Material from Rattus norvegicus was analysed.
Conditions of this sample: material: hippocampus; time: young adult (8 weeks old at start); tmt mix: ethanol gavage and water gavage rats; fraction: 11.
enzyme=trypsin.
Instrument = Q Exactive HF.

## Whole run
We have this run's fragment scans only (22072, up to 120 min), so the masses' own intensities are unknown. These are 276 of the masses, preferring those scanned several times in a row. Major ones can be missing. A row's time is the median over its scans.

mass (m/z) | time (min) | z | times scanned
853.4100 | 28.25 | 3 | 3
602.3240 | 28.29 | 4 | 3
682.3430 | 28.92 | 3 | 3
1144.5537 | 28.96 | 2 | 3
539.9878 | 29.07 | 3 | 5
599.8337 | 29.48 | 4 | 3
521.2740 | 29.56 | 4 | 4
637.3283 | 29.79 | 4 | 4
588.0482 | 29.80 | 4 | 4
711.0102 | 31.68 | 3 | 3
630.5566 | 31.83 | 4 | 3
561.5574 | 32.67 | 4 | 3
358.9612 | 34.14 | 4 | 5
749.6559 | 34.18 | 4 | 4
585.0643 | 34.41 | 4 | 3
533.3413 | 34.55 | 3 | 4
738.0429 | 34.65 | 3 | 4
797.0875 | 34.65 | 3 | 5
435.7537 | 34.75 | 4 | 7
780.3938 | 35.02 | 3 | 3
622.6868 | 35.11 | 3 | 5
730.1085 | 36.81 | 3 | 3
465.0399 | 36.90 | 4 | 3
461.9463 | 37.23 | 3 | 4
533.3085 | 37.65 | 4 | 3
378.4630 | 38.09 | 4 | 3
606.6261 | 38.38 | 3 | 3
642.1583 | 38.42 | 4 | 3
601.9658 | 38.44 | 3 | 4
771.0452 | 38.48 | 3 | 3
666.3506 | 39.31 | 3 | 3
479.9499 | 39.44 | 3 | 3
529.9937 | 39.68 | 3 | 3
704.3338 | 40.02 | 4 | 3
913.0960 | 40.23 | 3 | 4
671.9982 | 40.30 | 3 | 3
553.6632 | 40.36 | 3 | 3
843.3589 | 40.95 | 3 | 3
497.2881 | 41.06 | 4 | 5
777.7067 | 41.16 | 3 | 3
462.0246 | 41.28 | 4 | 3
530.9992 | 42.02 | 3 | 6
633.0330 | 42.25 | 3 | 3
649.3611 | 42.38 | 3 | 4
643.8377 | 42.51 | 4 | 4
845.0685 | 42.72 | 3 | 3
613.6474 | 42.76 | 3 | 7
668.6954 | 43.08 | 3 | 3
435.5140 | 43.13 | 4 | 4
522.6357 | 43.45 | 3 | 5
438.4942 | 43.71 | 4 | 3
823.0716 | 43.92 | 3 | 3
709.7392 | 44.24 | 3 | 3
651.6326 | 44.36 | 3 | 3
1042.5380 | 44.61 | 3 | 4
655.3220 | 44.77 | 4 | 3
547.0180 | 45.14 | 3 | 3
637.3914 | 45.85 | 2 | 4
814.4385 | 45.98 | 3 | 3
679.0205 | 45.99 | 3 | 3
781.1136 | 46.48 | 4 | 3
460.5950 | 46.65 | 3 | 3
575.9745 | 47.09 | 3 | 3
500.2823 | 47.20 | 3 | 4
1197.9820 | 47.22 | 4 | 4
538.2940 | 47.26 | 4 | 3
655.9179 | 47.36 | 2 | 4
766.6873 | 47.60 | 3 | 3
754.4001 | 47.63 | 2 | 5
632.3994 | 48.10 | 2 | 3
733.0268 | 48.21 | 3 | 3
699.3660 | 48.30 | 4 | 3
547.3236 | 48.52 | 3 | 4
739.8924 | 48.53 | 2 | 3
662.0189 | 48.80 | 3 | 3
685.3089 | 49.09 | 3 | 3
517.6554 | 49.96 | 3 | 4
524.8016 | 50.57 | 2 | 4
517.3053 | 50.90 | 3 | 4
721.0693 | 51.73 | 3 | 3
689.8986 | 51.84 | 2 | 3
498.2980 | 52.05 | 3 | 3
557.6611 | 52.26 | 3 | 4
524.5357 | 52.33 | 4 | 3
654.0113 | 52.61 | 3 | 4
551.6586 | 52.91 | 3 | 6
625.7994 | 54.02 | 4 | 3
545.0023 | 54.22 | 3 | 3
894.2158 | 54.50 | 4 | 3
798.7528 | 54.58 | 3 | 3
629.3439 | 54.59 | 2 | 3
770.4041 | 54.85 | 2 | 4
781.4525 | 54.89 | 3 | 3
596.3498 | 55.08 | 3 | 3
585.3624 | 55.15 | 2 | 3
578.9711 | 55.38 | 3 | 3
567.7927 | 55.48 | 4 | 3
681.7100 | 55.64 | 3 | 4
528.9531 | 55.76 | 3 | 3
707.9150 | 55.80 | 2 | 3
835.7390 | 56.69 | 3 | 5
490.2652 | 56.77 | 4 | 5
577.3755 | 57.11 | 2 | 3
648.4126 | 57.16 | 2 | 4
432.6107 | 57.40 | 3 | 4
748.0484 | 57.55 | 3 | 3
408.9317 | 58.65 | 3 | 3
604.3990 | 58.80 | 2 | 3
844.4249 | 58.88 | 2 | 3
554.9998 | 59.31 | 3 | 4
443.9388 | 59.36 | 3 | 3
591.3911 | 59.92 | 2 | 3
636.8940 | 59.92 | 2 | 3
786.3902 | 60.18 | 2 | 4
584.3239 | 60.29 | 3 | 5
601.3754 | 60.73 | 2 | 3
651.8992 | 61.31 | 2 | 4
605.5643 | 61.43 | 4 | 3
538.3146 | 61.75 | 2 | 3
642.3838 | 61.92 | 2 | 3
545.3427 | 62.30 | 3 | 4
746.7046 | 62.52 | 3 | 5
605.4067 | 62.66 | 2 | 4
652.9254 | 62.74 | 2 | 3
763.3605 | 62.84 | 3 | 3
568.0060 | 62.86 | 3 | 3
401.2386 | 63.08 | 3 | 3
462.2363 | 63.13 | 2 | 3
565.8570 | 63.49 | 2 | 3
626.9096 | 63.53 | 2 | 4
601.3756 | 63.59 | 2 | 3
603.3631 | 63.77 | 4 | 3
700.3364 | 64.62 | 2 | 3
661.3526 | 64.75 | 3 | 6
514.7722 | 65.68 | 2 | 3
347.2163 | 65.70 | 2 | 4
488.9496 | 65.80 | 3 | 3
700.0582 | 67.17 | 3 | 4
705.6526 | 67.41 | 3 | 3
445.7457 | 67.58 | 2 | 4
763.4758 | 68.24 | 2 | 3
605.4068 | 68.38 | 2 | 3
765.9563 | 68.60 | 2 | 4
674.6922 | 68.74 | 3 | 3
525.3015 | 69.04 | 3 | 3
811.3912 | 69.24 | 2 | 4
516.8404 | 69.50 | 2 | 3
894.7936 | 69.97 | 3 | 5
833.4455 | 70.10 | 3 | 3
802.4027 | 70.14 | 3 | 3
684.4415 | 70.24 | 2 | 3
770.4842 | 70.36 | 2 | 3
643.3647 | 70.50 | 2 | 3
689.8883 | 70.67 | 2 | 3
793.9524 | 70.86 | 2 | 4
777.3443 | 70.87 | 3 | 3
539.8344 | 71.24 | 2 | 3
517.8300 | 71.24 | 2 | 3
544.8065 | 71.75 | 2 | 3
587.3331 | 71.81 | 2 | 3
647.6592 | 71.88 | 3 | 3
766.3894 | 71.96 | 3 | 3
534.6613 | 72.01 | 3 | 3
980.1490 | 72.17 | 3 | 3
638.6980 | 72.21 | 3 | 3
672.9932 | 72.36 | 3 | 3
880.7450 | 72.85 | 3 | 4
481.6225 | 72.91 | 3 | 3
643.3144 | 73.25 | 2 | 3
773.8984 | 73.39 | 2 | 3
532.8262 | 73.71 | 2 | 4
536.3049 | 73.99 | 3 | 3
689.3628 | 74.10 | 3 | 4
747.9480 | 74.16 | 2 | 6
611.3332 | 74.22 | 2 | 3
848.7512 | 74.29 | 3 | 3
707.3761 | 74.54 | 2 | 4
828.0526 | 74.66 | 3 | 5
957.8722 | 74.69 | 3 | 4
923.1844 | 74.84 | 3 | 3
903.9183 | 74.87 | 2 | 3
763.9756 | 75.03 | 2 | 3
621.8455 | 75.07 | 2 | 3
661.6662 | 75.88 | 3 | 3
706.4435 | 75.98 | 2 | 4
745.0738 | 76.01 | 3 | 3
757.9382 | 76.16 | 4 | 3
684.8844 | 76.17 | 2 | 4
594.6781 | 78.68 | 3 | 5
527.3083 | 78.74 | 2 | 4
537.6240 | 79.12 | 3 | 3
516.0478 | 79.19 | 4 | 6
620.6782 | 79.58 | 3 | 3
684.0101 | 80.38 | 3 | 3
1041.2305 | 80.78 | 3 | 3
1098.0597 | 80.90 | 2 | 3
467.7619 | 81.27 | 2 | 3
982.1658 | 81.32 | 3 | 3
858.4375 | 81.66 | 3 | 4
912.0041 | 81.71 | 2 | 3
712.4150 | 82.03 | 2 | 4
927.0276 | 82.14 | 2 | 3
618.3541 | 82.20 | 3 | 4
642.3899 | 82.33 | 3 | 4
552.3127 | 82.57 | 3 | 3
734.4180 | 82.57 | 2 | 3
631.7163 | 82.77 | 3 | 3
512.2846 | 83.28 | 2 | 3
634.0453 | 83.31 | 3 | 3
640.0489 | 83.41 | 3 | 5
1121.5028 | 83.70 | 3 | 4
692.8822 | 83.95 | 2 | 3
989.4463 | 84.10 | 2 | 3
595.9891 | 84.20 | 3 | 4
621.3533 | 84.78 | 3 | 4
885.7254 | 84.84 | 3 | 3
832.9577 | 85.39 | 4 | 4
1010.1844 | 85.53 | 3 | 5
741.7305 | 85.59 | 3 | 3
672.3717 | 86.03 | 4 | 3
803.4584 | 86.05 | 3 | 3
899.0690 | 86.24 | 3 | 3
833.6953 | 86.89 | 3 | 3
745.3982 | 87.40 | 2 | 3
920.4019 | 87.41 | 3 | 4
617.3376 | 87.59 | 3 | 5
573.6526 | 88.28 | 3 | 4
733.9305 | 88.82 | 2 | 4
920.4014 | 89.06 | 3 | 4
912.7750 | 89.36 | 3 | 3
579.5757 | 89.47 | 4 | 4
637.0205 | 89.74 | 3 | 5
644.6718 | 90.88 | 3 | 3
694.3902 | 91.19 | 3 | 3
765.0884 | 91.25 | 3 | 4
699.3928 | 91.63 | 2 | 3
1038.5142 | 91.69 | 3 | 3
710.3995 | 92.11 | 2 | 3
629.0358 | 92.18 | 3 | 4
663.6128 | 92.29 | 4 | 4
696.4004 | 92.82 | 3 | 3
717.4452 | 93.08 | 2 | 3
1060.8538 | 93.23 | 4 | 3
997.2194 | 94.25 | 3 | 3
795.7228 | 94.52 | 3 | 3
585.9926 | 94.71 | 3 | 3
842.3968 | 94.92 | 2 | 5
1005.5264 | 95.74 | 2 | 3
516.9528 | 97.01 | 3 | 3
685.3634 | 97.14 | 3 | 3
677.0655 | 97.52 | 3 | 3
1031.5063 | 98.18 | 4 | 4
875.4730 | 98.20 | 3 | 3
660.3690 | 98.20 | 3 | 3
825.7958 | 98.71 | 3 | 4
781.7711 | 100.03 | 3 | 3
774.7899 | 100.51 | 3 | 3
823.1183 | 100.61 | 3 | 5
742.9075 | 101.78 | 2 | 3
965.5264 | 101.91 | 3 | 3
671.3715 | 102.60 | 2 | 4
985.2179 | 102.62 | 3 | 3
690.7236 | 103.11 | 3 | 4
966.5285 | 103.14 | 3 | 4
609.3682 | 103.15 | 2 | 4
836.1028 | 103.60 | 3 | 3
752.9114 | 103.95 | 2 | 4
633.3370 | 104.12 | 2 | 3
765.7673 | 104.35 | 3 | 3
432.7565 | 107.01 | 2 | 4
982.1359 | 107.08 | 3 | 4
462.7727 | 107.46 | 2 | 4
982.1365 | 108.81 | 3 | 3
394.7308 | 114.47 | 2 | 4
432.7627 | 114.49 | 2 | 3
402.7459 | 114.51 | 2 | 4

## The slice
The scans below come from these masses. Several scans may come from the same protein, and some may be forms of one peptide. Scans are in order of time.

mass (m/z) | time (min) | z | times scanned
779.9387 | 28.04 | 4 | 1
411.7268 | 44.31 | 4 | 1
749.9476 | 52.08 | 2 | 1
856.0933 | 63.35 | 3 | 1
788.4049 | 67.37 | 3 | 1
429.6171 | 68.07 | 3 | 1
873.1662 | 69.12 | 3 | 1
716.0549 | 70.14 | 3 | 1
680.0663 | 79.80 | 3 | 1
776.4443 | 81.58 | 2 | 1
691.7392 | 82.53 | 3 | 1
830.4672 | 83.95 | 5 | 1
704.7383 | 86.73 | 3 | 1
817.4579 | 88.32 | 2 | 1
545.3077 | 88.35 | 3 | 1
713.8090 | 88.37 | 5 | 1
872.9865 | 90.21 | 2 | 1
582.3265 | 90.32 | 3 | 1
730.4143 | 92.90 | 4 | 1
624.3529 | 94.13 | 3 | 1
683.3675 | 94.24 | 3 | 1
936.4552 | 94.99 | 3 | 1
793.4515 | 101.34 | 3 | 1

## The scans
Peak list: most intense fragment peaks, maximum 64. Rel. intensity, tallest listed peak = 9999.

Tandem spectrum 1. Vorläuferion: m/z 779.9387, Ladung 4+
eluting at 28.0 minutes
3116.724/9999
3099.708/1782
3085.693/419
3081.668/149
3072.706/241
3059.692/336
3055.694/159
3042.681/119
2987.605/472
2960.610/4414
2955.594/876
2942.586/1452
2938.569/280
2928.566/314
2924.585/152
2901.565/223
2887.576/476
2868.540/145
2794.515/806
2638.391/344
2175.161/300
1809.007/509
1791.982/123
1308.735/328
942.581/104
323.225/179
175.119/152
Suggested sequence: (+304.21)-RAPGQK(+304.21)PGPDLTSAPGR(+14.02)GSHGPPTR
Match confidence: long shot
Lower-ranked matches: (+304.21)-R(+14.02)APGQK(+304.21)PGPDLTSAPGRGSHGPPTR - long shot
Too few site-determining ions to place the modification firmly.
Protein: Rabphilin-3A (Rph3a, P47709), if the peptide is right
Peak labels for the leading candidate: {"y1": 175.12, "b24": 2942.59, "y24-H2O": 2638.39, "b24-H2O": 2924.59, "precursor": 3116.72}

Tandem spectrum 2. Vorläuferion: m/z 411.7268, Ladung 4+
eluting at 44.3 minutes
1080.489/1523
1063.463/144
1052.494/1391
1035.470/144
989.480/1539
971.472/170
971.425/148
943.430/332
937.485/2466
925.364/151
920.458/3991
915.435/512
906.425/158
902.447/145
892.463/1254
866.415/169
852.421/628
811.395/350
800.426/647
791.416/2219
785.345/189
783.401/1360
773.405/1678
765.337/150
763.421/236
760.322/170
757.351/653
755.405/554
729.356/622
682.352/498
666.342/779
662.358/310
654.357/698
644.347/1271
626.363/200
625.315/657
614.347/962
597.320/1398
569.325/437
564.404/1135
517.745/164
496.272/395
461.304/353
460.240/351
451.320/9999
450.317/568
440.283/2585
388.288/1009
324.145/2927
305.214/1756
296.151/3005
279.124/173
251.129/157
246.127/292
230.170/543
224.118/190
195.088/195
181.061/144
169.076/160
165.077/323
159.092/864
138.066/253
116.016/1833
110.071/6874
Suggested sequence: (+304.21)-HWYEC(+57.02)LK(+304.21)
Match confidence: very likely
Lower-ranked matches: none found
Protein: Rabphilin-3A (Rph3a, P47709)
Peak labels: {"y1": 451.32, "y2": 564.40, "b3": 791.42, "b4": 920.46, "b5": 1080.49, "b3-H2O": 773.41, "b4-H2O": 902.45, "a3": 763.42, "a4": 892.46, "a5": 1052.49, "H immonium": 110.07, "W immonium": 159.09, "tag ion": 305.21}

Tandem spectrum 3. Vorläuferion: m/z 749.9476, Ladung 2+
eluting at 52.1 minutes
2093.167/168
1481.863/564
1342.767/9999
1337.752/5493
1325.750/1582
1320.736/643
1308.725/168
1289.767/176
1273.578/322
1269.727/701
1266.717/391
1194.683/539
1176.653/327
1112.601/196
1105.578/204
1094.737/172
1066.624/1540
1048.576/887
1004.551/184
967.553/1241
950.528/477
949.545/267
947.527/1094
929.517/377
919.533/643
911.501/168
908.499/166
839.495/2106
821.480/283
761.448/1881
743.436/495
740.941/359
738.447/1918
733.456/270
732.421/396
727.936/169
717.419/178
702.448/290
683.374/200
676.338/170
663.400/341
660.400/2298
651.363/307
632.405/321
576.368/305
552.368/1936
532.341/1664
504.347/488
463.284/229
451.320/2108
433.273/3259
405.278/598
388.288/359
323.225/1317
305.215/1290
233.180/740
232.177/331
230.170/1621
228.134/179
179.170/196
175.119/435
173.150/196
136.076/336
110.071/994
Suggested sequence: (+304.21)-QVQTWTK(+304.21)
Match confidence: near certain
Lower-ranked matches: none found
Protein: Acyl-CoA dehydrogenase family, member 10 (Acad10, A0ABZ3NNP8)
Peak labels: {"y1": 451.32, "y2": 552.37, "y3": 738.45, "y4": 839.50, "y5": 967.55, "y6": 1066.62, "b1": 433.27, "b2": 532.34, "b3": 660.40, "b4": 761.45, "b5": 947.53, "b6": 1048.58, "y4-H2O": 821.48, "y5-H2O": 949.55, "y5-NH3": 950.53, "b4-H2O": 743.44, "b5-H2O": 929.52, "a1": 405.28, "a2": 504.35, "a3": 632.41, "a4": 733.46, "a5": 919.53, "precursor-H2O²⁺": 740.94, "int. VQ": 228.13, "tag ion": 305.22}

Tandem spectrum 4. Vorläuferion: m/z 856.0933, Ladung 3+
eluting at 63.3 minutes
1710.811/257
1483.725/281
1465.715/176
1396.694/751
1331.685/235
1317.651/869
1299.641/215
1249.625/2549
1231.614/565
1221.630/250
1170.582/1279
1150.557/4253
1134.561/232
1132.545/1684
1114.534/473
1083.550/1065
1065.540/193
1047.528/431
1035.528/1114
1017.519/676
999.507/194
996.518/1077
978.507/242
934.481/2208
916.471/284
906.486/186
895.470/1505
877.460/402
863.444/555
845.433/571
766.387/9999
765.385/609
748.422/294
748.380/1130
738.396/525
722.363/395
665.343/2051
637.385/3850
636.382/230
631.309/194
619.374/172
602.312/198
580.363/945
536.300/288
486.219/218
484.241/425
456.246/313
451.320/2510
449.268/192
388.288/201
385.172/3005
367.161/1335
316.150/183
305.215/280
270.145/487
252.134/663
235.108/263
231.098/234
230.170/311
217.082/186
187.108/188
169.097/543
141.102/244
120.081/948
Suggested sequence: (+304.21)-GSSETPATDVFSSTEEGEK(+304.21)
Match confidence: near certain
Lower-ranked matches: none found
Protein: 26S proteasome non-ATPase regulatory subunit 12 (Psmd12, Q5XIC6)
Peak labels: {"y1": 451.32, "y2": 580.36, "y3": 637.39, "y5": 895.47, "y6": 996.52, "y7": 1083.55, "y8": 1170.58, "y9": 1317.65, "b2": 449.27, "b3": 536.30, "b4": 665.34, "b5": 766.39, "b6": 863.44, "b7": 934.48, "b8": 1035.53, "b9": 1150.56, "b10": 1249.63, "b11": 1396.69, "b12": 1483.73, "y3-H2O": 619.37, "y4-H2O": 748.42, "y5-H2O": 877.46, "y6-H2O": 978.51, "y7-H2O": 1065.54, "y9-H2O": 1299.64, "b5-H2O": 748.38, "b6-H2O": 845.43, "b7-H2O": 916.47, "b8-H2O": 1017.52, "b9-H2O": 1132.55, "b10-H2O": 1231.61, "b12-H2O": 1465.72, "a5": 738.40, "a7": 906.49, "a10": 1221.63, "int. PA-CO": 141.10, "int. PA": 169.10, "int. SE": 217.08, "int. ET": 231.10, "int. FS": 235.11, "int. TPA-H2O": 252.13, "int. TPA": 270.15, "int. TDV": 316.15, "int. PATD": 385.17, "int. PATDV": 484.24, "int. PATDVF": 631.31, "F immonium": 120.08, "tag ion": 305.22}

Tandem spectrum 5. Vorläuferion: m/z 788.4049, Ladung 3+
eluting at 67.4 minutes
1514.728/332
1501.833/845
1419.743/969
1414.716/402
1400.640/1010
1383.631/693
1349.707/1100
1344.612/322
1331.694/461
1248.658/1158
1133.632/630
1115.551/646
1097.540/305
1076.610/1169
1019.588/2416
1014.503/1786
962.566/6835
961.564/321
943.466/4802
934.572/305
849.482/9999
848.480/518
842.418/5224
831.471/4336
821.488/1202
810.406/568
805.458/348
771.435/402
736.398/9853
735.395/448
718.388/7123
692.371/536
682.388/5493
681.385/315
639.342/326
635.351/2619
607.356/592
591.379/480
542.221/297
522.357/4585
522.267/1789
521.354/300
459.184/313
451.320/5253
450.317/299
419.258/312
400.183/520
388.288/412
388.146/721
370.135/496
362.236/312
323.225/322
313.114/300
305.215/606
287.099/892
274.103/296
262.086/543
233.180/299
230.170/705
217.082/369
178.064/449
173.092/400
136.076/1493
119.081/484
Suggested sequence: (+304.21)-GC(+57.02)ITIIGGGDTATC(+57.02)C(+57.02)AK(+304.21)
Match confidence: near certain
Lower-ranked matches: none found
Protein: Phosphoglycerate kinase 1 (Pgk1, P16617)
Peak labels: {"y1": 451.32, "y2": 522.36, "y3": 682.39, "y4": 842.42, "y5": 943.47, "y6": 1014.50, "y7": 1115.55, "y10": 1344.61, "y12": 1514.73, "b1": 362.24, "b2": 522.27, "b3": 635.35, "b4": 736.40, "b5": 849.48, "b6": 962.57, "b7": 1019.59, "b8": 1076.61, "b9": 1133.63, "b10": 1248.66, "b11": 1349.71, "y7-H2O": 1097.54, "y11-H2O": 1383.63, "b4-H2O": 718.39, "b5-H2O": 831.47, "b11-H2O": 1331.69, "a3": 607.36, "a5": 821.49, "a6": 934.57, "int. TA": 173.09, "int. DT": 217.08, "int. TC(+57.02)": 262.09, "int. GDT": 274.10, "int. GGGD": 287.10, "tag ion": 305.22}

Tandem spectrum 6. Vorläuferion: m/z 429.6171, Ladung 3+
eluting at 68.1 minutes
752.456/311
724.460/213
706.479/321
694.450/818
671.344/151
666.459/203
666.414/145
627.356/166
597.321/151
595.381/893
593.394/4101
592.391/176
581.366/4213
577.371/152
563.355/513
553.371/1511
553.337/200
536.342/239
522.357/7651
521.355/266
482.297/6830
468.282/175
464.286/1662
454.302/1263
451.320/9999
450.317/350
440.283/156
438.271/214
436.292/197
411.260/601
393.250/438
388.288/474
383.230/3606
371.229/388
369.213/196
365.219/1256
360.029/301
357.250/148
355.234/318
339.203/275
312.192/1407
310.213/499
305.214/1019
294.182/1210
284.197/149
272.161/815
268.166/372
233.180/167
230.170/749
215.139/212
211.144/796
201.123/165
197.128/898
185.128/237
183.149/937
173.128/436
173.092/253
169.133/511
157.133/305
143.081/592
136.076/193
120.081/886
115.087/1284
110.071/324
Suggested sequence: VPITAVIAAK(+304.21)
Match confidence: near certain
Lower-ranked matches: none found
Protein: Tripeptidyl-peptidase 2 (Tpp2, Q64560)
Peak labels: {"y1": 451.32, "y2": 522.36, "y3": 593.39, "y4": 706.48, "b2": 197.13, "b3": 310.21, "b4": 411.26, "b5": 482.30, "b6": 581.37, "b7": 694.45, "b4-H2O": 393.25, "b5-H2O": 464.29, "b6-H2O": 563.36, "a2": 169.13, "a5": 454.30, "a6": 553.37, "a7": 666.46, "int. AA-CO": 115.09, "int. AA": 143.08, "int. IA-CO": 157.13, "int. TA": 173.09, "int. PI-CO": 183.15, "int. IA": 185.13, "int. PI": 211.14, "int. IT": 215.14, "int. TAV": 272.16, "int. AVI": 284.20, "int. PIT-H2O": 294.18, "int. PIT": 312.19, "int. AVIA": 355.23, "int. PITA": 383.23, "int. PITAVI": 595.38, "tag ion": 305.21}

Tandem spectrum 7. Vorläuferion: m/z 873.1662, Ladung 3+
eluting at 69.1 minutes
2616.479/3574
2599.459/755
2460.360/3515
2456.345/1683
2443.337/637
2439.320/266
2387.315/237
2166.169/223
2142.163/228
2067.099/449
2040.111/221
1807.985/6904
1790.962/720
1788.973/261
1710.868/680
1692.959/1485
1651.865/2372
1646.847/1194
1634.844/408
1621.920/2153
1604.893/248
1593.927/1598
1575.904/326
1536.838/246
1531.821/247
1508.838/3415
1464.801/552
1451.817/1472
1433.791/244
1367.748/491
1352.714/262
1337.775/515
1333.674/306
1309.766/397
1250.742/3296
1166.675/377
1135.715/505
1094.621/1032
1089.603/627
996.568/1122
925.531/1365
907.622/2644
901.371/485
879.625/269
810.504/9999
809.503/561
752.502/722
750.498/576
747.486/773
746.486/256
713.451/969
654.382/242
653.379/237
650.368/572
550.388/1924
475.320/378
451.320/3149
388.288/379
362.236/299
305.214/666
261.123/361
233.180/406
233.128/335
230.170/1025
Suggested sequence: (+304.21)-GLK(+304.21)PMDSNGLADPYVK(+304.21)
Match confidence: near certain
Lower-ranked matches: none found
Protein: Rabphilin-3A (Rph3a, P47709)
Peak labels: {"y1": 451.32, "y2": 550.39, "y3": 713.45, "y4": 810.50, "y5": 925.53, "y6": 996.57, "y8": 1166.68, "y10": 1367.75, "y13": 1710.87, "b1": 362.24, "b2": 475.32, "b3": 907.62, "b5": 1135.72, "b6": 1250.74, "b7": 1337.78, "b8": 1451.82, "b9": 1508.84, "b10": 1621.92, "b11": 1692.96, "b12": 1807.99, "b10-NH3": 1604.89, "b12-NH3": 1790.96, "a3": 879.63, "a10": 1593.93, "int. PY-CO": 233.13, "int. PY": 261.12, "tag ion": 305.21}

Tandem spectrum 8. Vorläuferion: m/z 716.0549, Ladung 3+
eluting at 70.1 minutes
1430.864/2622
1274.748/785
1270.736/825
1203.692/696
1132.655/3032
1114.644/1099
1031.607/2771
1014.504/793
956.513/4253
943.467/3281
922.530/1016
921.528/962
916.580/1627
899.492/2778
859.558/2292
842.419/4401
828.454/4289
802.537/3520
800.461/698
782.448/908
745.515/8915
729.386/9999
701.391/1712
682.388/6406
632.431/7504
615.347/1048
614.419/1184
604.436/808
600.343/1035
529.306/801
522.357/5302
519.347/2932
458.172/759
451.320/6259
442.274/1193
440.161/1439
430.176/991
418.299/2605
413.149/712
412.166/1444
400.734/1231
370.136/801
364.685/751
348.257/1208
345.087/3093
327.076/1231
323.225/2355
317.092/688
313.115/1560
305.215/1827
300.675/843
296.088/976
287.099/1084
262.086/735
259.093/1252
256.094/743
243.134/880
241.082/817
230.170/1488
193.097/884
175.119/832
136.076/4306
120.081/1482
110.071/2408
Against scan 5, the neutral mass is about 217.05 Da lighter. Shared peaks include scan 5's y1, y2, y3, y4, y5 and y6. Shifted by that mass: that scan's b3 to 418.30 (b1 here), b4 to 519.35 (b2 here), b5 to 632.43 (b3 here), b6 to 745.52 (b4 here), b7 to 802.54 (b5 here).
Suggested sequence: (+304.21)-ITIIGGGDTATC(+57.02)C(+57.02)AK(+304.21)
Match confidence: near certain
Lower-ranked matches: none found
Protein: Phosphoglycerate kinase 1 (Pgk1, P16617)
Peak labels: {"y1": 451.32, "y2": 522.36, "y3": 682.39, "y4": 842.42, "y5": 943.47, "y6": 1014.50, "b1": 418.30, "b2": 519.35, "b3": 632.43, "b4": 745.52, "b5": 802.54, "b6": 859.56, "b7": 916.58, "b8": 1031.61, "b9": 1132.66, "b10": 1203.69, "b3-H2O": 614.42, "b9-H2O": 1114.64, "a3": 604.44, "int. TC(+57.02)": 262.09, "int. GGGD": 287.10, "tag ion": 305.22}

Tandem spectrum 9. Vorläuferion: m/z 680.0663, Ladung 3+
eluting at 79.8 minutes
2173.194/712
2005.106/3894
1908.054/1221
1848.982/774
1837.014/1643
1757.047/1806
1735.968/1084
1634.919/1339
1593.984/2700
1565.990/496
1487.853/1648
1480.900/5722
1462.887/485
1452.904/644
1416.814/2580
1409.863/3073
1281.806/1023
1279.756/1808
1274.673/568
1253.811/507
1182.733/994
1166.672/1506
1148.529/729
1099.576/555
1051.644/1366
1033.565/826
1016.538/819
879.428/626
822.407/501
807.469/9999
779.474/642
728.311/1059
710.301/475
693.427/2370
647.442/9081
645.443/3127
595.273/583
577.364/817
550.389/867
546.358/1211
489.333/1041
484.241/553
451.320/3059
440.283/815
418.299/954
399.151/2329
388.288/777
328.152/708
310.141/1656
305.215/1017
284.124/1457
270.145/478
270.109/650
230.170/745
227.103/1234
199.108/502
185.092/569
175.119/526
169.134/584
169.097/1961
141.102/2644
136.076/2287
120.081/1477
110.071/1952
Suggested sequence: (+304.21)-LAGFNPETASVPVK(+304.21)
Match confidence: near certain
Lower-ranked matches: none found
Protein: Isoleucine--tRNA ligase, mitochondrial (Iars2, A0A0G2K261)
Peak labels: {"y1": 451.32, "y2": 550.39, "y3": 647.44, "b1": 418.30, "b2": 489.33, "b3": 546.36, "b4": 693.43, "b5": 807.47, "b7": 1033.57, "b7-NH3": 1016.54, "b10-H2O": 1274.67, "a5": 779.47, "int. PET-H2O": 310.14, "int. PET": 328.15, "F immonium": 120.08, "tag ion": 305.22}

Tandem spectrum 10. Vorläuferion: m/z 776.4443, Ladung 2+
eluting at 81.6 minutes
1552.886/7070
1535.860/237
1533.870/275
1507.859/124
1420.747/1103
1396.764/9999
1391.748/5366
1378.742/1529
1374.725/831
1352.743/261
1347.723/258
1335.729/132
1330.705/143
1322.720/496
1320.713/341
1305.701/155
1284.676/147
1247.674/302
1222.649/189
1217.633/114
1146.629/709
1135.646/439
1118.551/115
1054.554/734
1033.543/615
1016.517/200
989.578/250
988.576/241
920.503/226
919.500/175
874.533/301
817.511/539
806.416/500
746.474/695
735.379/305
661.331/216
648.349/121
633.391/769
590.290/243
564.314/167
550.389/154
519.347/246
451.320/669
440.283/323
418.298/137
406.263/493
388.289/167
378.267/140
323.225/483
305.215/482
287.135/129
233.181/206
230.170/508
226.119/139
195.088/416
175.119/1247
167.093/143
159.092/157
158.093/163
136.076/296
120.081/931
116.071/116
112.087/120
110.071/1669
Suggested sequence: (+304.21)-TLNLAGNFLER
Match confidence: near certain
Lower-ranked matches: none found
Protein: Nischarin (Nisch, Q4G017)
Peak labels: {"y1": 175.12, "y4": 564.31, "y6": 735.38, "y7": 806.42, "y8": 919.50, "y9": 1033.54, "y10": 1146.63, "b1": 406.26, "b2": 519.35, "b3": 633.39, "b4": 746.47, "b5": 817.51, "b6": 874.53, "b7": 988.58, "b8": 1135.65, "y1-NH3": 158.09, "y2-NH3": 287.14, "y5-NH3": 661.33, "y9-NH3": 1016.52, "a1": 378.27, "R-NH3 immonium": 112.09, "F immonium": 120.08, "tag ion": 305.22, "b7 13C": 989.58}

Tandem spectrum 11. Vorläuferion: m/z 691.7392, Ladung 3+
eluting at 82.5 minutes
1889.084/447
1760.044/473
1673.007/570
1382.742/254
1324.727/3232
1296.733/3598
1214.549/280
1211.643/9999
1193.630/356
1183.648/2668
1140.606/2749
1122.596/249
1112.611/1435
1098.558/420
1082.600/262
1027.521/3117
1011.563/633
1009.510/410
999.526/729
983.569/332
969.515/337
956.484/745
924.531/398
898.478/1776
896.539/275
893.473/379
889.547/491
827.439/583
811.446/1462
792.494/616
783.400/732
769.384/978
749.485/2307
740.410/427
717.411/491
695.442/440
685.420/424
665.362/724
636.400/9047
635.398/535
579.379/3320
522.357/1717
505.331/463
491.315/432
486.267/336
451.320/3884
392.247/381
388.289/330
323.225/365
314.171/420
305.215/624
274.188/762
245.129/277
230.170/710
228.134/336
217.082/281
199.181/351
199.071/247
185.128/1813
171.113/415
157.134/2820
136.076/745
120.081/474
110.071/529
Suggested sequence: ALESPERPFLAILGGAK(+304.21)
Match confidence: near certain
Lower-ranked matches: none found
Protein: Phosphoglycerate kinase 1 (Pgk1, P16617)
Peak labels: {"y1": 451.32, "y2": 522.36, "y3": 579.38, "y4": 636.40, "y5": 749.49, "y13": 1673.01, "y14": 1760.04, "y15": 1889.08, "b2": 185.13, "b3": 314.17, "b7": 783.40, "b9": 1027.52, "b10": 1140.61, "b11": 1211.64, "b12": 1324.73, "y2-NH3": 505.33, "b9-H2O": 1009.51, "b10-H2O": 1122.60, "b11-H2O": 1193.63, "a2": 157.13, "a9": 999.53, "a10": 1112.61, "a11": 1183.65, "a12": 1296.73, "int. LG": 171.11, "int. ES-H2O": 199.07, "int. ES": 217.08, "int. LGG": 228.13, "int. PF": 245.13, "int. PERPFL": 740.41, "F immonium": 120.08, "tag ion": 305.22}

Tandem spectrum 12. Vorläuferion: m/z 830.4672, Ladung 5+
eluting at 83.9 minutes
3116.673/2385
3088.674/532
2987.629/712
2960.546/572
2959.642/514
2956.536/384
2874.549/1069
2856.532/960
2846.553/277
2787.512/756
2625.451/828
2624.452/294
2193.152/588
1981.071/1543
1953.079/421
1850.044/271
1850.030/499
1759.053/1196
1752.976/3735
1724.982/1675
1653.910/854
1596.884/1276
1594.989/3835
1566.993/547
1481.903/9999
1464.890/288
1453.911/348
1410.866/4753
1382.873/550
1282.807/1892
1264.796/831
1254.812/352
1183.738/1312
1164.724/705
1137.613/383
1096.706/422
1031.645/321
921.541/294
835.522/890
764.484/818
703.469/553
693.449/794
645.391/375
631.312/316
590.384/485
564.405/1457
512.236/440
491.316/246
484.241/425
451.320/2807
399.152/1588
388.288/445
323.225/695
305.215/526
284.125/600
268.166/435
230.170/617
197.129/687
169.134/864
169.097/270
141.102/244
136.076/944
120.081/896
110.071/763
Suggested sequence: (+304.21)-SVVLMSHLGRPDGVPMPDK(+304.21)YSLEPVAAELK(+304.21)
Match confidence: near certain
Lower-ranked matches: none found
Protein: Phosphoglycerate kinase 1 (Pgk1, P16617)
Peak labels: {"y1": 451.32, "y2": 564.41, "y3": 693.45, "y4": 764.48, "y5": 835.52, "y7": 1031.65, "b2": 491.32, "b3": 590.38, "b4": 703.47, "b6": 921.54, "b12": 1596.88, "b13": 1653.91, "b14": 1752.98, "b15": 1850.03, "b16": 1981.07, "b18": 2193.15, "b19": 2625.45, "y22-H2O": 2959.64, "a14": 1724.98, "a16": 1953.08, "int. PVA": 268.17, "int. PDK(+304.21)": 645.39, "H immonium": 110.07, "Y immonium": 136.08, "tag ion": 305.22}

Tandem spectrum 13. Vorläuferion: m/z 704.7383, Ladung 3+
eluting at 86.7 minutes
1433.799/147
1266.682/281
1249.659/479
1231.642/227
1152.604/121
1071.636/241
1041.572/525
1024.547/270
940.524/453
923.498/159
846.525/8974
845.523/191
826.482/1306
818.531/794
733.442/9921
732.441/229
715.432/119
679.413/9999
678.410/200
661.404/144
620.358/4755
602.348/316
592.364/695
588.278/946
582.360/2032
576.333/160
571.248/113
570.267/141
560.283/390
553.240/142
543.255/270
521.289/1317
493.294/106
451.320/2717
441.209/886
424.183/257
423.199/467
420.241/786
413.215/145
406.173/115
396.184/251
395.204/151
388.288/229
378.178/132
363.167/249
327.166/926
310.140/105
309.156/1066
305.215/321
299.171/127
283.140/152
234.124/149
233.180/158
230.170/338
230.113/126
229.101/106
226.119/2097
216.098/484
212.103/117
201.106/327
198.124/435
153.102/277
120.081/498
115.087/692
Suggested sequence: (+304.21)-DTVLLPQTNFPMK(+304.21)
Match confidence: near certain
Lower-ranked matches: none found
Protein: Isoleucine--tRNA ligase, mitochondrial (Iars2, A0A0G2K261)
Peak labels: {"y1": 451.32, "y2": 582.36, "y3": 679.41, "y4": 826.48, "y5": 940.52, "y6": 1041.57, "y8": 1266.68, "b1": 420.24, "b2": 521.29, "b3": 620.36, "b4": 733.44, "b5": 846.53, "b7": 1071.64, "b10": 1433.80, "y3-H2O": 661.40, "y5-NH3": 923.50, "y6-NH3": 1024.55, "y7-NH3": 1152.60, "y8-NH3": 1249.66, "b3-H2O": 602.35, "b4-H2O": 715.43, "a2": 493.29, "a3": 592.36, "a5": 818.53, "int. PQ-CO": 198.12, "int. PM-CO": 201.11, "int. QT-H2O": 212.10, "int. TN": 216.10, "int. PQ": 226.12, "int. PM": 229.10, "int. QT": 230.11, "int. PQT-H2O": 309.16, "int. PQT": 327.17, "int. TNF": 363.17, "int. PQTN": 441.21, "int. PQTNF": 588.28, "F immonium": 120.08, "tag ion": 305.22}

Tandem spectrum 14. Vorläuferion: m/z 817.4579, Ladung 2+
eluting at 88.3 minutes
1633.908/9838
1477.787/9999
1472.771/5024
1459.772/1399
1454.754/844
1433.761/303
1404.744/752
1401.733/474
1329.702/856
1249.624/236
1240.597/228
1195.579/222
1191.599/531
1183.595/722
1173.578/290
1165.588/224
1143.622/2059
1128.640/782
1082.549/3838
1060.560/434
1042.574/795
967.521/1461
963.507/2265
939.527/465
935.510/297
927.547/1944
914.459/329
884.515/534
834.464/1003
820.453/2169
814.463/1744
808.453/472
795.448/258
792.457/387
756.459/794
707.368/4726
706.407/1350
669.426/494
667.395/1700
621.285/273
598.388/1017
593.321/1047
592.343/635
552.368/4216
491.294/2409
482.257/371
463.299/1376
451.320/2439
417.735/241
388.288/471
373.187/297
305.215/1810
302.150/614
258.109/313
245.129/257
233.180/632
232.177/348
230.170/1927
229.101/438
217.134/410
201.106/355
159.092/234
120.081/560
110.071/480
Suggested sequence: (+304.21)-WTDLFDTK(+304.21)
Match confidence: near certain
Lower-ranked matches: none found
Protein: Tripeptidyl-peptidase 2 (Tpp2, Q64560)
Peak labels: {"y1": 451.32, "y2": 552.37, "y3": 667.40, "y4": 814.46, "y5": 927.55, "y6": 1042.57, "y7": 1143.62, "b1": 491.29, "b2": 592.34, "b3": 707.37, "b4": 820.45, "b5": 967.52, "b6": 1082.55, "b7": 1183.60, "b7-H2O": 1165.59, "a1": 463.30, "a4": 792.46, "a5": 939.53, "precursor-H2O²⁺": 808.45, "precursor": 1633.91, "F immonium": 120.08, "W immonium": 159.09, "tag ion": 305.22}

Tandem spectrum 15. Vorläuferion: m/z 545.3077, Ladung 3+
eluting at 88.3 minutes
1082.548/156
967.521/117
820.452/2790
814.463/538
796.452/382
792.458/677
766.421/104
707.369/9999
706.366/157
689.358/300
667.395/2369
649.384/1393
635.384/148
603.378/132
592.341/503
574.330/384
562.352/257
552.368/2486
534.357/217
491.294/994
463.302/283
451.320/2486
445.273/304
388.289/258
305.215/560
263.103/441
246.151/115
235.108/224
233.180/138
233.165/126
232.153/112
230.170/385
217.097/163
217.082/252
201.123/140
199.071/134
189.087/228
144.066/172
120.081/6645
Same neutral mass as scan 14, at another charge and at about the same time. Recurring here: scan 14's b3, b4, b5, b6, y1, y2, y3 and y4.
Suggested sequence: (+304.21)-WTDLFDTK(+304.21)
Match confidence: near certain
Lower-ranked matches: none found
Protein: Tripeptidyl-peptidase 2 (Tpp2, Q64560)
Peak labels: {"y1": 451.32, "y2": 552.37, "y3": 667.40, "y4": 814.46, "b1": 491.29, "b2": 592.34, "b3": 707.37, "b4": 820.45, "b5": 967.52, "b6": 1082.55, "y2-H2O": 534.36, "y3-H2O": 649.38, "y4-H2O": 796.45, "b2-H2O": 574.33, "b3-H2O": 689.36, "a1": 463.30, "a4": 792.46, "int. TD-CO": 189.09, "int. TD-H2O": 199.07, "int. TD": 217.08, "int. FD-CO": 235.11, "int. FD": 263.10, "F immonium": 120.08, "tag ion": 305.22}

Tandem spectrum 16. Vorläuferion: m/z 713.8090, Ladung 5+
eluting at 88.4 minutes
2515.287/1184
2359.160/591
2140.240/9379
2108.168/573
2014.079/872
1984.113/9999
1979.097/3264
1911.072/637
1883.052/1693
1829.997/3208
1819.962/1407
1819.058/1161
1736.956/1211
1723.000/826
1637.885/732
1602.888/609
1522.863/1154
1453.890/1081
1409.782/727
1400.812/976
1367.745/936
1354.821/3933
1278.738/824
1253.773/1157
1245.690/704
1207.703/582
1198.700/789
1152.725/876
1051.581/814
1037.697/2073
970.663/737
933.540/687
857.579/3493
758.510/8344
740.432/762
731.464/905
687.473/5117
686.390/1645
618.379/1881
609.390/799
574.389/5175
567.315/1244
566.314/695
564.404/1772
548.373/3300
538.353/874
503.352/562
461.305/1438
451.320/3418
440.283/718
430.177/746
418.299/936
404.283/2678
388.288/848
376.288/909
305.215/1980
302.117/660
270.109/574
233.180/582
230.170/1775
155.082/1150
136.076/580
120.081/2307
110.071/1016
Suggested sequence: (+304.21)-GVLIAVLDTGVDPGAPGM(+15.99)QVTTDGK(+304.21)PK(+304.21)
Match confidence: very likely
Lower-ranked matches: none found
Protein: Tripeptidyl-peptidase 2 (Tpp2, Q64560)
Peak labels: {"y1": 451.32, "y2": 548.37, "y4": 1037.70, "y5": 1152.73, "y6": 1253.77, "y7": 1354.82, "y8": 1453.89, "y12": 1883.05, "y15": 2108.17, "b2": 461.31, "b3": 574.39, "b4": 687.47, "b5": 758.51, "b6": 857.58, "b7": 970.66, "y6-H2O²⁺": 618.38, "y12-CH4SO": 1819.06, "int. PG": 155.08, "int. DPG": 270.11, "int. PGM(+15.99)": 302.12, "int. PGM(+15.99)Q": 430.18, "tag ion": 305.22}

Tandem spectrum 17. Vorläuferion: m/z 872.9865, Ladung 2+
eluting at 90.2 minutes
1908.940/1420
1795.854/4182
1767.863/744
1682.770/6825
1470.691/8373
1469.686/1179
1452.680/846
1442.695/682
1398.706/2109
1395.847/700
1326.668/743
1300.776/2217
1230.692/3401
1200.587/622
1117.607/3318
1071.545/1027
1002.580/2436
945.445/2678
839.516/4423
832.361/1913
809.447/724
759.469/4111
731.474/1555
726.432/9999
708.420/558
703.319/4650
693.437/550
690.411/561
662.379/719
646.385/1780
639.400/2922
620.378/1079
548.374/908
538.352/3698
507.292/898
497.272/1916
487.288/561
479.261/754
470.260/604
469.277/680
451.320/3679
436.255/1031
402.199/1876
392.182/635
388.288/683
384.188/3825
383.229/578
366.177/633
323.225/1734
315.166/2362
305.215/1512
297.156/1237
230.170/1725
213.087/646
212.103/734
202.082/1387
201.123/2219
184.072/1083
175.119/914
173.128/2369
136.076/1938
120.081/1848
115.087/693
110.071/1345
Suggested sequence: SINSILDYISTSK(+304.21)
Match confidence: near certain
Lower-ranked matches: none found
Protein: COP9 signalosome complex subunit 2 (Cops2, P61203)
Peak labels: {"y1": 451.32, "y2": 538.35, "y3": 639.40, "y4": 726.43, "y5": 839.52, "y6": 1002.58, "y7": 1117.61, "y8": 1230.69, "b2": 201.12, "b3": 315.17, "b4": 402.20, "y4-H2O": 708.42, "b3-H2O": 297.16, "b4-H2O": 384.19, "b5-H2O": 497.27, "a2": 173.13, "int. NS-H2O": 184.07, "int. NS": 202.08, "int. LDY": 392.18, "Y immonium": 136.08, "tag ion": 305.22}

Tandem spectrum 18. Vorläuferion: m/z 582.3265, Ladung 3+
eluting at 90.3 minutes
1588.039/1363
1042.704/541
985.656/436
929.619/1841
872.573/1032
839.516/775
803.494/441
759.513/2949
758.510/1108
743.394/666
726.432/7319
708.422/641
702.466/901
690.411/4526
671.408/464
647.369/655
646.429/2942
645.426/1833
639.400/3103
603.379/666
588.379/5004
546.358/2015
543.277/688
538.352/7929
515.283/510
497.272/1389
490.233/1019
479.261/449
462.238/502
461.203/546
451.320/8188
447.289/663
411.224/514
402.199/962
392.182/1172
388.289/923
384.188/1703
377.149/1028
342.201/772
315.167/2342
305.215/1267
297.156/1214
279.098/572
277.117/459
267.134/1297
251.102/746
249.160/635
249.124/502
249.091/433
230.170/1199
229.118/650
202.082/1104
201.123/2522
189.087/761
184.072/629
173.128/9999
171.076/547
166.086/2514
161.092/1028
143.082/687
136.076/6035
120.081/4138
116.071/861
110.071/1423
The same neutral mass as scan 17, at another charge and at about the same time. The peaks in common include scan 17's b2, b3, b4, y1, y2, y3, y4 and y5.
Suggested sequence: SINSILDYISTSK(+304.21)
Match confidence: near certain
Lower-ranked matches: none found
Protein: COP9 signalosome complex subunit 2 (Cops2, P61203)
Peak labels: {"y1": 451.32, "y2": 538.35, "y3": 639.40, "y4": 726.43, "y5": 839.52, "b2": 201.12, "b3": 315.17, "b4": 402.20, "b5": 515.28, "b7": 743.39, "y4-H2O": 708.42, "b3-H2O": 297.16, "b4-H2O": 384.19, "b5-H2O": 497.27, "a2": 173.13, "int. ST-CO": 161.09, "int. ST-H2O": 171.08, "int. NS-H2O": 184.07, "int. ST": 189.09, "int. NS": 202.08, "int. LD": 229.12, "int. DY-CO": 251.10, "int. DY": 279.10, "int. ILD": 342.20, "int. LDY": 392.18, "Y immonium": 136.08, "tag ion": 305.22}

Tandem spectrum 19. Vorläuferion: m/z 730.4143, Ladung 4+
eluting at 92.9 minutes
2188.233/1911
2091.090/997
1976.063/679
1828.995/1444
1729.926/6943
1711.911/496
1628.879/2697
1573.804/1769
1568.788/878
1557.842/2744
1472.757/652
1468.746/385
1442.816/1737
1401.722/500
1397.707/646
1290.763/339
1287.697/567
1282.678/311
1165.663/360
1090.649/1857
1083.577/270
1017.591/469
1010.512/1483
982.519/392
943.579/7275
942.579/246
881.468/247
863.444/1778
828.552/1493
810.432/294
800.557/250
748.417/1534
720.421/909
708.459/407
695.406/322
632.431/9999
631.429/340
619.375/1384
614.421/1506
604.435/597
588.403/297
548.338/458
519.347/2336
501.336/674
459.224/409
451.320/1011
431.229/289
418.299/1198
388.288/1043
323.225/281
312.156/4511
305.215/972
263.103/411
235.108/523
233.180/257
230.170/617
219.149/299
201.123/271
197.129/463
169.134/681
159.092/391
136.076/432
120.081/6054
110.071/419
Suggested sequence: (+304.21)-ITLPVDFVTADK(+304.21)FDEN(-17.03)AK(+304.21)
Match confidence: likely
Lower-ranked matches: none found
Protein: Phosphoglycerate kinase 1 (Pgk1, P16617), if the peptide is right
Peak labels: {"y1": 451.32, "y3": 619.38, "y4": 748.42, "y5": 863.44, "y6": 1010.51, "y7": 1442.82, "y8": 1557.84, "y9": 1628.88, "y10": 1729.93, "y11": 1829.00, "y12": 1976.06, "y13": 2091.09, "b1": 418.30, "b2": 519.35, "b3": 632.43, "b5": 828.55, "b6": 943.58, "b7": 1090.65, "b9": 1290.76, "y10-H2O": 1711.91, "b2-H2O": 501.34, "b3-H2O": 614.42, "a3": 604.44, "a5": 800.56, "int. PV-CO": 169.13, "int. PV": 197.13, "int. VT": 201.12, "int. DF-CO": 235.11, "int. DF": 263.10, "int. PVD": 312.16, "int. PVDF": 459.22, "int. DK(+304.21)": 548.34, "int. DK(+304.21)F": 695.41, "int. TADK(+304.21)": 720.42, "int. DK(+304.21)FD": 810.43, "F immonium": 120.08, "tag ion": 305.22}

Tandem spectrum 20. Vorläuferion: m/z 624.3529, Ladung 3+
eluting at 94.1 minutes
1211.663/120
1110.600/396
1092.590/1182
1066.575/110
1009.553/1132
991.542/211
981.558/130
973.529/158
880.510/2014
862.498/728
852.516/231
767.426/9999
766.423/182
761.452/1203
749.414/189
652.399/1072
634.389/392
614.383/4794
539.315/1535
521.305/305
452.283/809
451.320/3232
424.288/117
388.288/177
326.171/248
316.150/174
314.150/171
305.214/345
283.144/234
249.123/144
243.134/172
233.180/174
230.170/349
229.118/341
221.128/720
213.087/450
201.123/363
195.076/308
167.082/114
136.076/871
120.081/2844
Suggested sequence: (+304.21)-FSIDIETFYK(+304.21)
Match confidence: near certain
Lower-ranked matches: none found
Protein: Phosphatidylinositol transfer protein, membrane-associated 2 (Pitpnm2, A0A8I6AUE0)
Peak labels: {"y1": 451.32, "y2": 614.38, "y3": 761.45, "y4": 862.50, "y5": 991.54, "b1": 452.28, "b2": 539.32, "b3": 652.40, "b4": 767.43, "b5": 880.51, "b6": 1009.55, "b7": 1110.60, "y5-H2O": 973.53, "b2-H2O": 521.31, "b3-H2O": 634.39, "b4-H2O": 749.41, "b7-H2O": 1092.59, "a1": 424.29, "a5": 852.52, "a6": 981.56, "int. SI": 201.12, "int. TF-CO": 221.13, "int. ID": 229.12, "int. IE": 243.13, "int. TF": 249.12, "int. SID": 316.15, "F immonium": 120.08, "Y immonium": 136.08, "tag ion": 305.21}

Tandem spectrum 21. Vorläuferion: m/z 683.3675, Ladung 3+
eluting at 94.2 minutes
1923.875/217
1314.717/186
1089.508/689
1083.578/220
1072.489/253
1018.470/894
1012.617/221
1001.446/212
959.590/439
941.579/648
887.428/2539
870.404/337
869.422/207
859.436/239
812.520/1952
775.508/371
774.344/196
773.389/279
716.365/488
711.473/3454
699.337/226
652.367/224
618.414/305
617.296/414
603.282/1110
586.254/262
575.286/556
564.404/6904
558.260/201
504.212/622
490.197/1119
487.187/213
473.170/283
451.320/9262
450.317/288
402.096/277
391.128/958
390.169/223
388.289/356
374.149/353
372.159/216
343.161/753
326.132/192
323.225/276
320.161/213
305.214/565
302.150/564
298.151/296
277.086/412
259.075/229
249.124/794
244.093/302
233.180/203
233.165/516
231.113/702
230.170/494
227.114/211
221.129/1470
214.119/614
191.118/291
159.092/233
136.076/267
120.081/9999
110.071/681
Suggested sequence: VNEM(+15.99)IIGGGMAFTFLK(+304.21)
Match confidence: near certain
Lower-ranked matches: none found
Protein: Phosphoglycerate kinase 1 (Pgk1, P16617)
Peak labels: {"y1": 451.32, "y2": 564.40, "y3": 711.47, "y4": 812.52, "y5": 959.59, "b2": 214.12, "b3": 343.16, "b4": 490.20, "b5": 603.28, "b6": 716.37, "b7": 773.39, "b9": 887.43, "b10": 1018.47, "b11": 1089.51, "y5-H2O": 941.58, "y6-H2O": 1012.62, "y10-H2O": 1314.72, "b3-NH3": 326.13, "b4-NH3": 473.17, "b5-NH3": 586.25, "b6-CH4SO": 652.37, "b6-NH3": 699.34, "b9-H2O": 869.42, "b9-NH3": 870.40, "b10-NH3": 1001.45, "b11-NH3": 1072.49, "a5": 575.29, "a9": 859.44, "int. FT-CO": 221.13, "int. FT-H2O": 231.11, "int. NE": 244.09, "int. FT": 249.12, "int. EM(+15.99)-H2O": 259.08, "int. EM(+15.99)": 277.09, "int. AFT-H2O": 302.15, "int. AFT": 320.16, "int. EM(+15.99)I-H2O": 372.16, "int. EM(+15.99)I": 390.17, "int. NEM(+15.99)": 391.13, "int. NEM(+15.99)I": 504.21, "F immonium": 120.08, "tag ion": 305.21}

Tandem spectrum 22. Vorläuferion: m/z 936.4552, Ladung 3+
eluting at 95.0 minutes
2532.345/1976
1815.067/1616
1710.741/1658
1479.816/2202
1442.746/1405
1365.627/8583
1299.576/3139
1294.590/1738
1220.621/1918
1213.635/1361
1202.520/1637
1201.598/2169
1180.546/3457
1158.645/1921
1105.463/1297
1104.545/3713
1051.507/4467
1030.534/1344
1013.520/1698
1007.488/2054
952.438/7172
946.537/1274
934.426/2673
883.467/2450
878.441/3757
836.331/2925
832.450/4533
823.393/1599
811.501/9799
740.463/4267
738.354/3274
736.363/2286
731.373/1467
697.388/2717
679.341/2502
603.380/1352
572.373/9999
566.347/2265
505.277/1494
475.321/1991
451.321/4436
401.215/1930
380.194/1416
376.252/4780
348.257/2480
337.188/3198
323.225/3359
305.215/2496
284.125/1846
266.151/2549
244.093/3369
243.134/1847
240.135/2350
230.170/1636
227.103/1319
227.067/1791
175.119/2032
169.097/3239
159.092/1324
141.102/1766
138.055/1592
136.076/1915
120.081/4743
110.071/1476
Suggested sequence: (+304.21)-DC(+57.02)VGSEVENAC(+57.02)ANPAAGTVILLEN
Match confidence: very likely
Lower-ranked matches: none found
Protein: Phosphoglycerate kinase 1 (Pgk1, P16617)
Peak labels: {"b3": 679.34, "b4": 736.36, "b5": 823.39, "b6": 952.44, "b7": 1051.51, "b8": 1180.55, "b9": 1294.59, "b10": 1365.63, "b13": 1710.74, "y2-H2O": 244.09, "b6-H2O": 934.43, "int. PAA": 240.14, "tag ion": 305.22}

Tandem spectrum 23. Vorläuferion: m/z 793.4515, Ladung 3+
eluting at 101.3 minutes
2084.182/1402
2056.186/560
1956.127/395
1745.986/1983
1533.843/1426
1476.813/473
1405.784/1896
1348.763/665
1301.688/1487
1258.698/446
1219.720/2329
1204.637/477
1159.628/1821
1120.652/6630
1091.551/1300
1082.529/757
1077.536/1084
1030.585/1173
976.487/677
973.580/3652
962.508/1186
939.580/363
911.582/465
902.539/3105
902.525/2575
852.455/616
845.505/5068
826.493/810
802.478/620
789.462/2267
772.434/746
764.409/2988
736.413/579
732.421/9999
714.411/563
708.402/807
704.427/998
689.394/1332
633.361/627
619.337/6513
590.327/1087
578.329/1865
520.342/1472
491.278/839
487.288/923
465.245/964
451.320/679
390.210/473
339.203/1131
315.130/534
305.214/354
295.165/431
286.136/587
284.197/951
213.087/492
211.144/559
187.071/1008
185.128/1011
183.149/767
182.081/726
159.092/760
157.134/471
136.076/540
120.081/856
Suggested sequence: (+304.21)-GEQLLGAGEVFAIRPLQLY
Match confidence: near certain
Lower-ranked matches: none found
Protein: Nischarin (Nisch, Q4G017)
Peak labels: {"y1": 182.08, "y2": 295.17, "y5": 633.36, "y6": 789.46, "y7": 902.54, "y9": 1120.65, "y10": 1219.72, "y11": 1348.76, "y14": 1533.84, "b2": 491.28, "b3": 619.34, "b4": 732.42, "b5": 845.51, "b6": 902.53, "b8": 1030.59, "b9": 1159.63, "b10": 1258.70, "b12": 1476.81, "b14": 1745.99, "b16": 1956.13, "b17": 2084.18, "y6-NH3": 772.43, "b4-H2O": 714.41, "a4": 704.43, "a17": 2056.19, "int. AI-CO": 157.13, "int. PL-CO": 183.15, "int. AI": 185.13, "int. GE": 187.07, "int. PL": 211.14, "int. LLG": 284.20, "int. GAGE": 315.13, "int. PLQ": 339.20, "F immonium": 120.08, "Y immonium": 136.08, "tag ion": 305.21}

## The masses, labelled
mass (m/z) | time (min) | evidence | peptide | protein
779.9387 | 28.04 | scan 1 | (+304.21)-RAPGQK(+304.21)PGPDLTSAPGR(+14.02)GSHGPPTR (only a guess) | Rph3a, if the peptide is right
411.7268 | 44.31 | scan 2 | (+304.21)-HWYEC(+57.02)LK(+304.21) | Rph3a
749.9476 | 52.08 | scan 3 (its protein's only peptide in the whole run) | (+304.21)-QVQTWTK(+304.21) | Acad10 (rests on one peptide)
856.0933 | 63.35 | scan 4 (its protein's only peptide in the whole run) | (+304.21)-GSSETPATDVFSSTEEGEK(+304.21) | Psmd12 (rests on one peptide)
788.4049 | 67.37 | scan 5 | (+304.21)-GC(+57.02)ITIIGGGDTATC(+57.02)C(+57.02)AK(+304.21) | Pgk1
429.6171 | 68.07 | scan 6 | VPITAVIAAK(+304.21) | Tpp2
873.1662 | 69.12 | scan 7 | (+304.21)-GLK(+304.21)PMDSNGLADPYVK(+304.21) | Rph3a
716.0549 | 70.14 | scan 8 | (+304.21)-ITIIGGGDTATC(+57.02)C(+57.02)AK(+304.21) | Pgk1
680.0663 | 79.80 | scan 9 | (+304.21)-LAGFNPETASVPVK(+304.21) | Iars2
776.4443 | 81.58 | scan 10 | (+304.21)-TLNLAGNFLER | Nisch
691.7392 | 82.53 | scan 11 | ALESPERPFLAILGGAK(+304.21) | Pgk1
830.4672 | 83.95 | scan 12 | (+304.21)-SVVLMSHLGRPDGVPMPDK(+304.21)YSLEPVAAELK(+304.21) | Pgk1
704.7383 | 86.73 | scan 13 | (+304.21)-DTVLLPQTNFPMK(+304.21) | Iars2
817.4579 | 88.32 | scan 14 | (+304.21)-WTDLFDTK(+304.21) | Tpp2
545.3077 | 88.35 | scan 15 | (+304.21)-WTDLFDTK(+304.21) | Tpp2
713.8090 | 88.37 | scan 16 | (+304.21)-GVLIAVLDTGVDPGAPGM(+15.99)QVTTDGK(+304.21)PK(+304.21) | Tpp2
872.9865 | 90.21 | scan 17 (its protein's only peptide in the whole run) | SINSILDYISTSK(+304.21) | Cops2 (rests on one peptide)
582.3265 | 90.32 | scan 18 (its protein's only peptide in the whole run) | SINSILDYISTSK(+304.21) | Cops2 (rests on one peptide)
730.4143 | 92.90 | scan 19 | (+304.21)-ITLPVDFVTADK(+304.21)FDEN(-17.03)AK(+304.21) (uncertain) | Pgk1, if the peptide is right
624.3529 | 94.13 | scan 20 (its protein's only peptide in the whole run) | (+304.21)-FSIDIETFYK(+304.21) | Pitpnm2 (rests on one peptide)
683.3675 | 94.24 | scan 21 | VNEM(+15.99)IIGGGMAFTFLK(+304.21) | Pgk1
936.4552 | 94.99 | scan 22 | (+304.21)-DC(+57.02)VGSEVENAC(+57.02)ANPAAGTVILLEN | Pgk1
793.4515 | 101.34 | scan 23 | (+304.21)-GEQLLGAGEVFAIRPLQLY | Nisch

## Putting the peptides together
- Scans 2 and 7: 2 peptides of Rabphilin-3A (Rph3a, P47709). These scans cover residues 408-423 and 657-663 of its 684 residues. Scan 1 may belong here too.
- Scans 5, 8, 11, 12, 21 and 22: 6 peptides of Phosphoglycerate kinase 1 (Pgk1, P16617). These scans cover residues 57-86, 98-121, 200-216, 231-246 and 366-382 of its 417 residues. Scan 19 may belong here too.
- Scans 6, 14, 15 and 16: 3 peptides of Tripeptidyl-peptidase 2 (Tpp2, Q64560). These scans cover residues 37-63, 629-638 and 1173-1180 of its 1249 residues.
- Scans 9 and 13: 2 peptides of Isoleucine--tRNA ligase, mitochondrial (Iars2, A0A0G2K261). These scans cover residues 62-74 and 737-750 of its 986 residues.
- Scans 10 and 23: 2 peptides of Nischarin (Nisch, Q4G017). These scans cover residues 138-156 and 360-370 of its 1502 residues.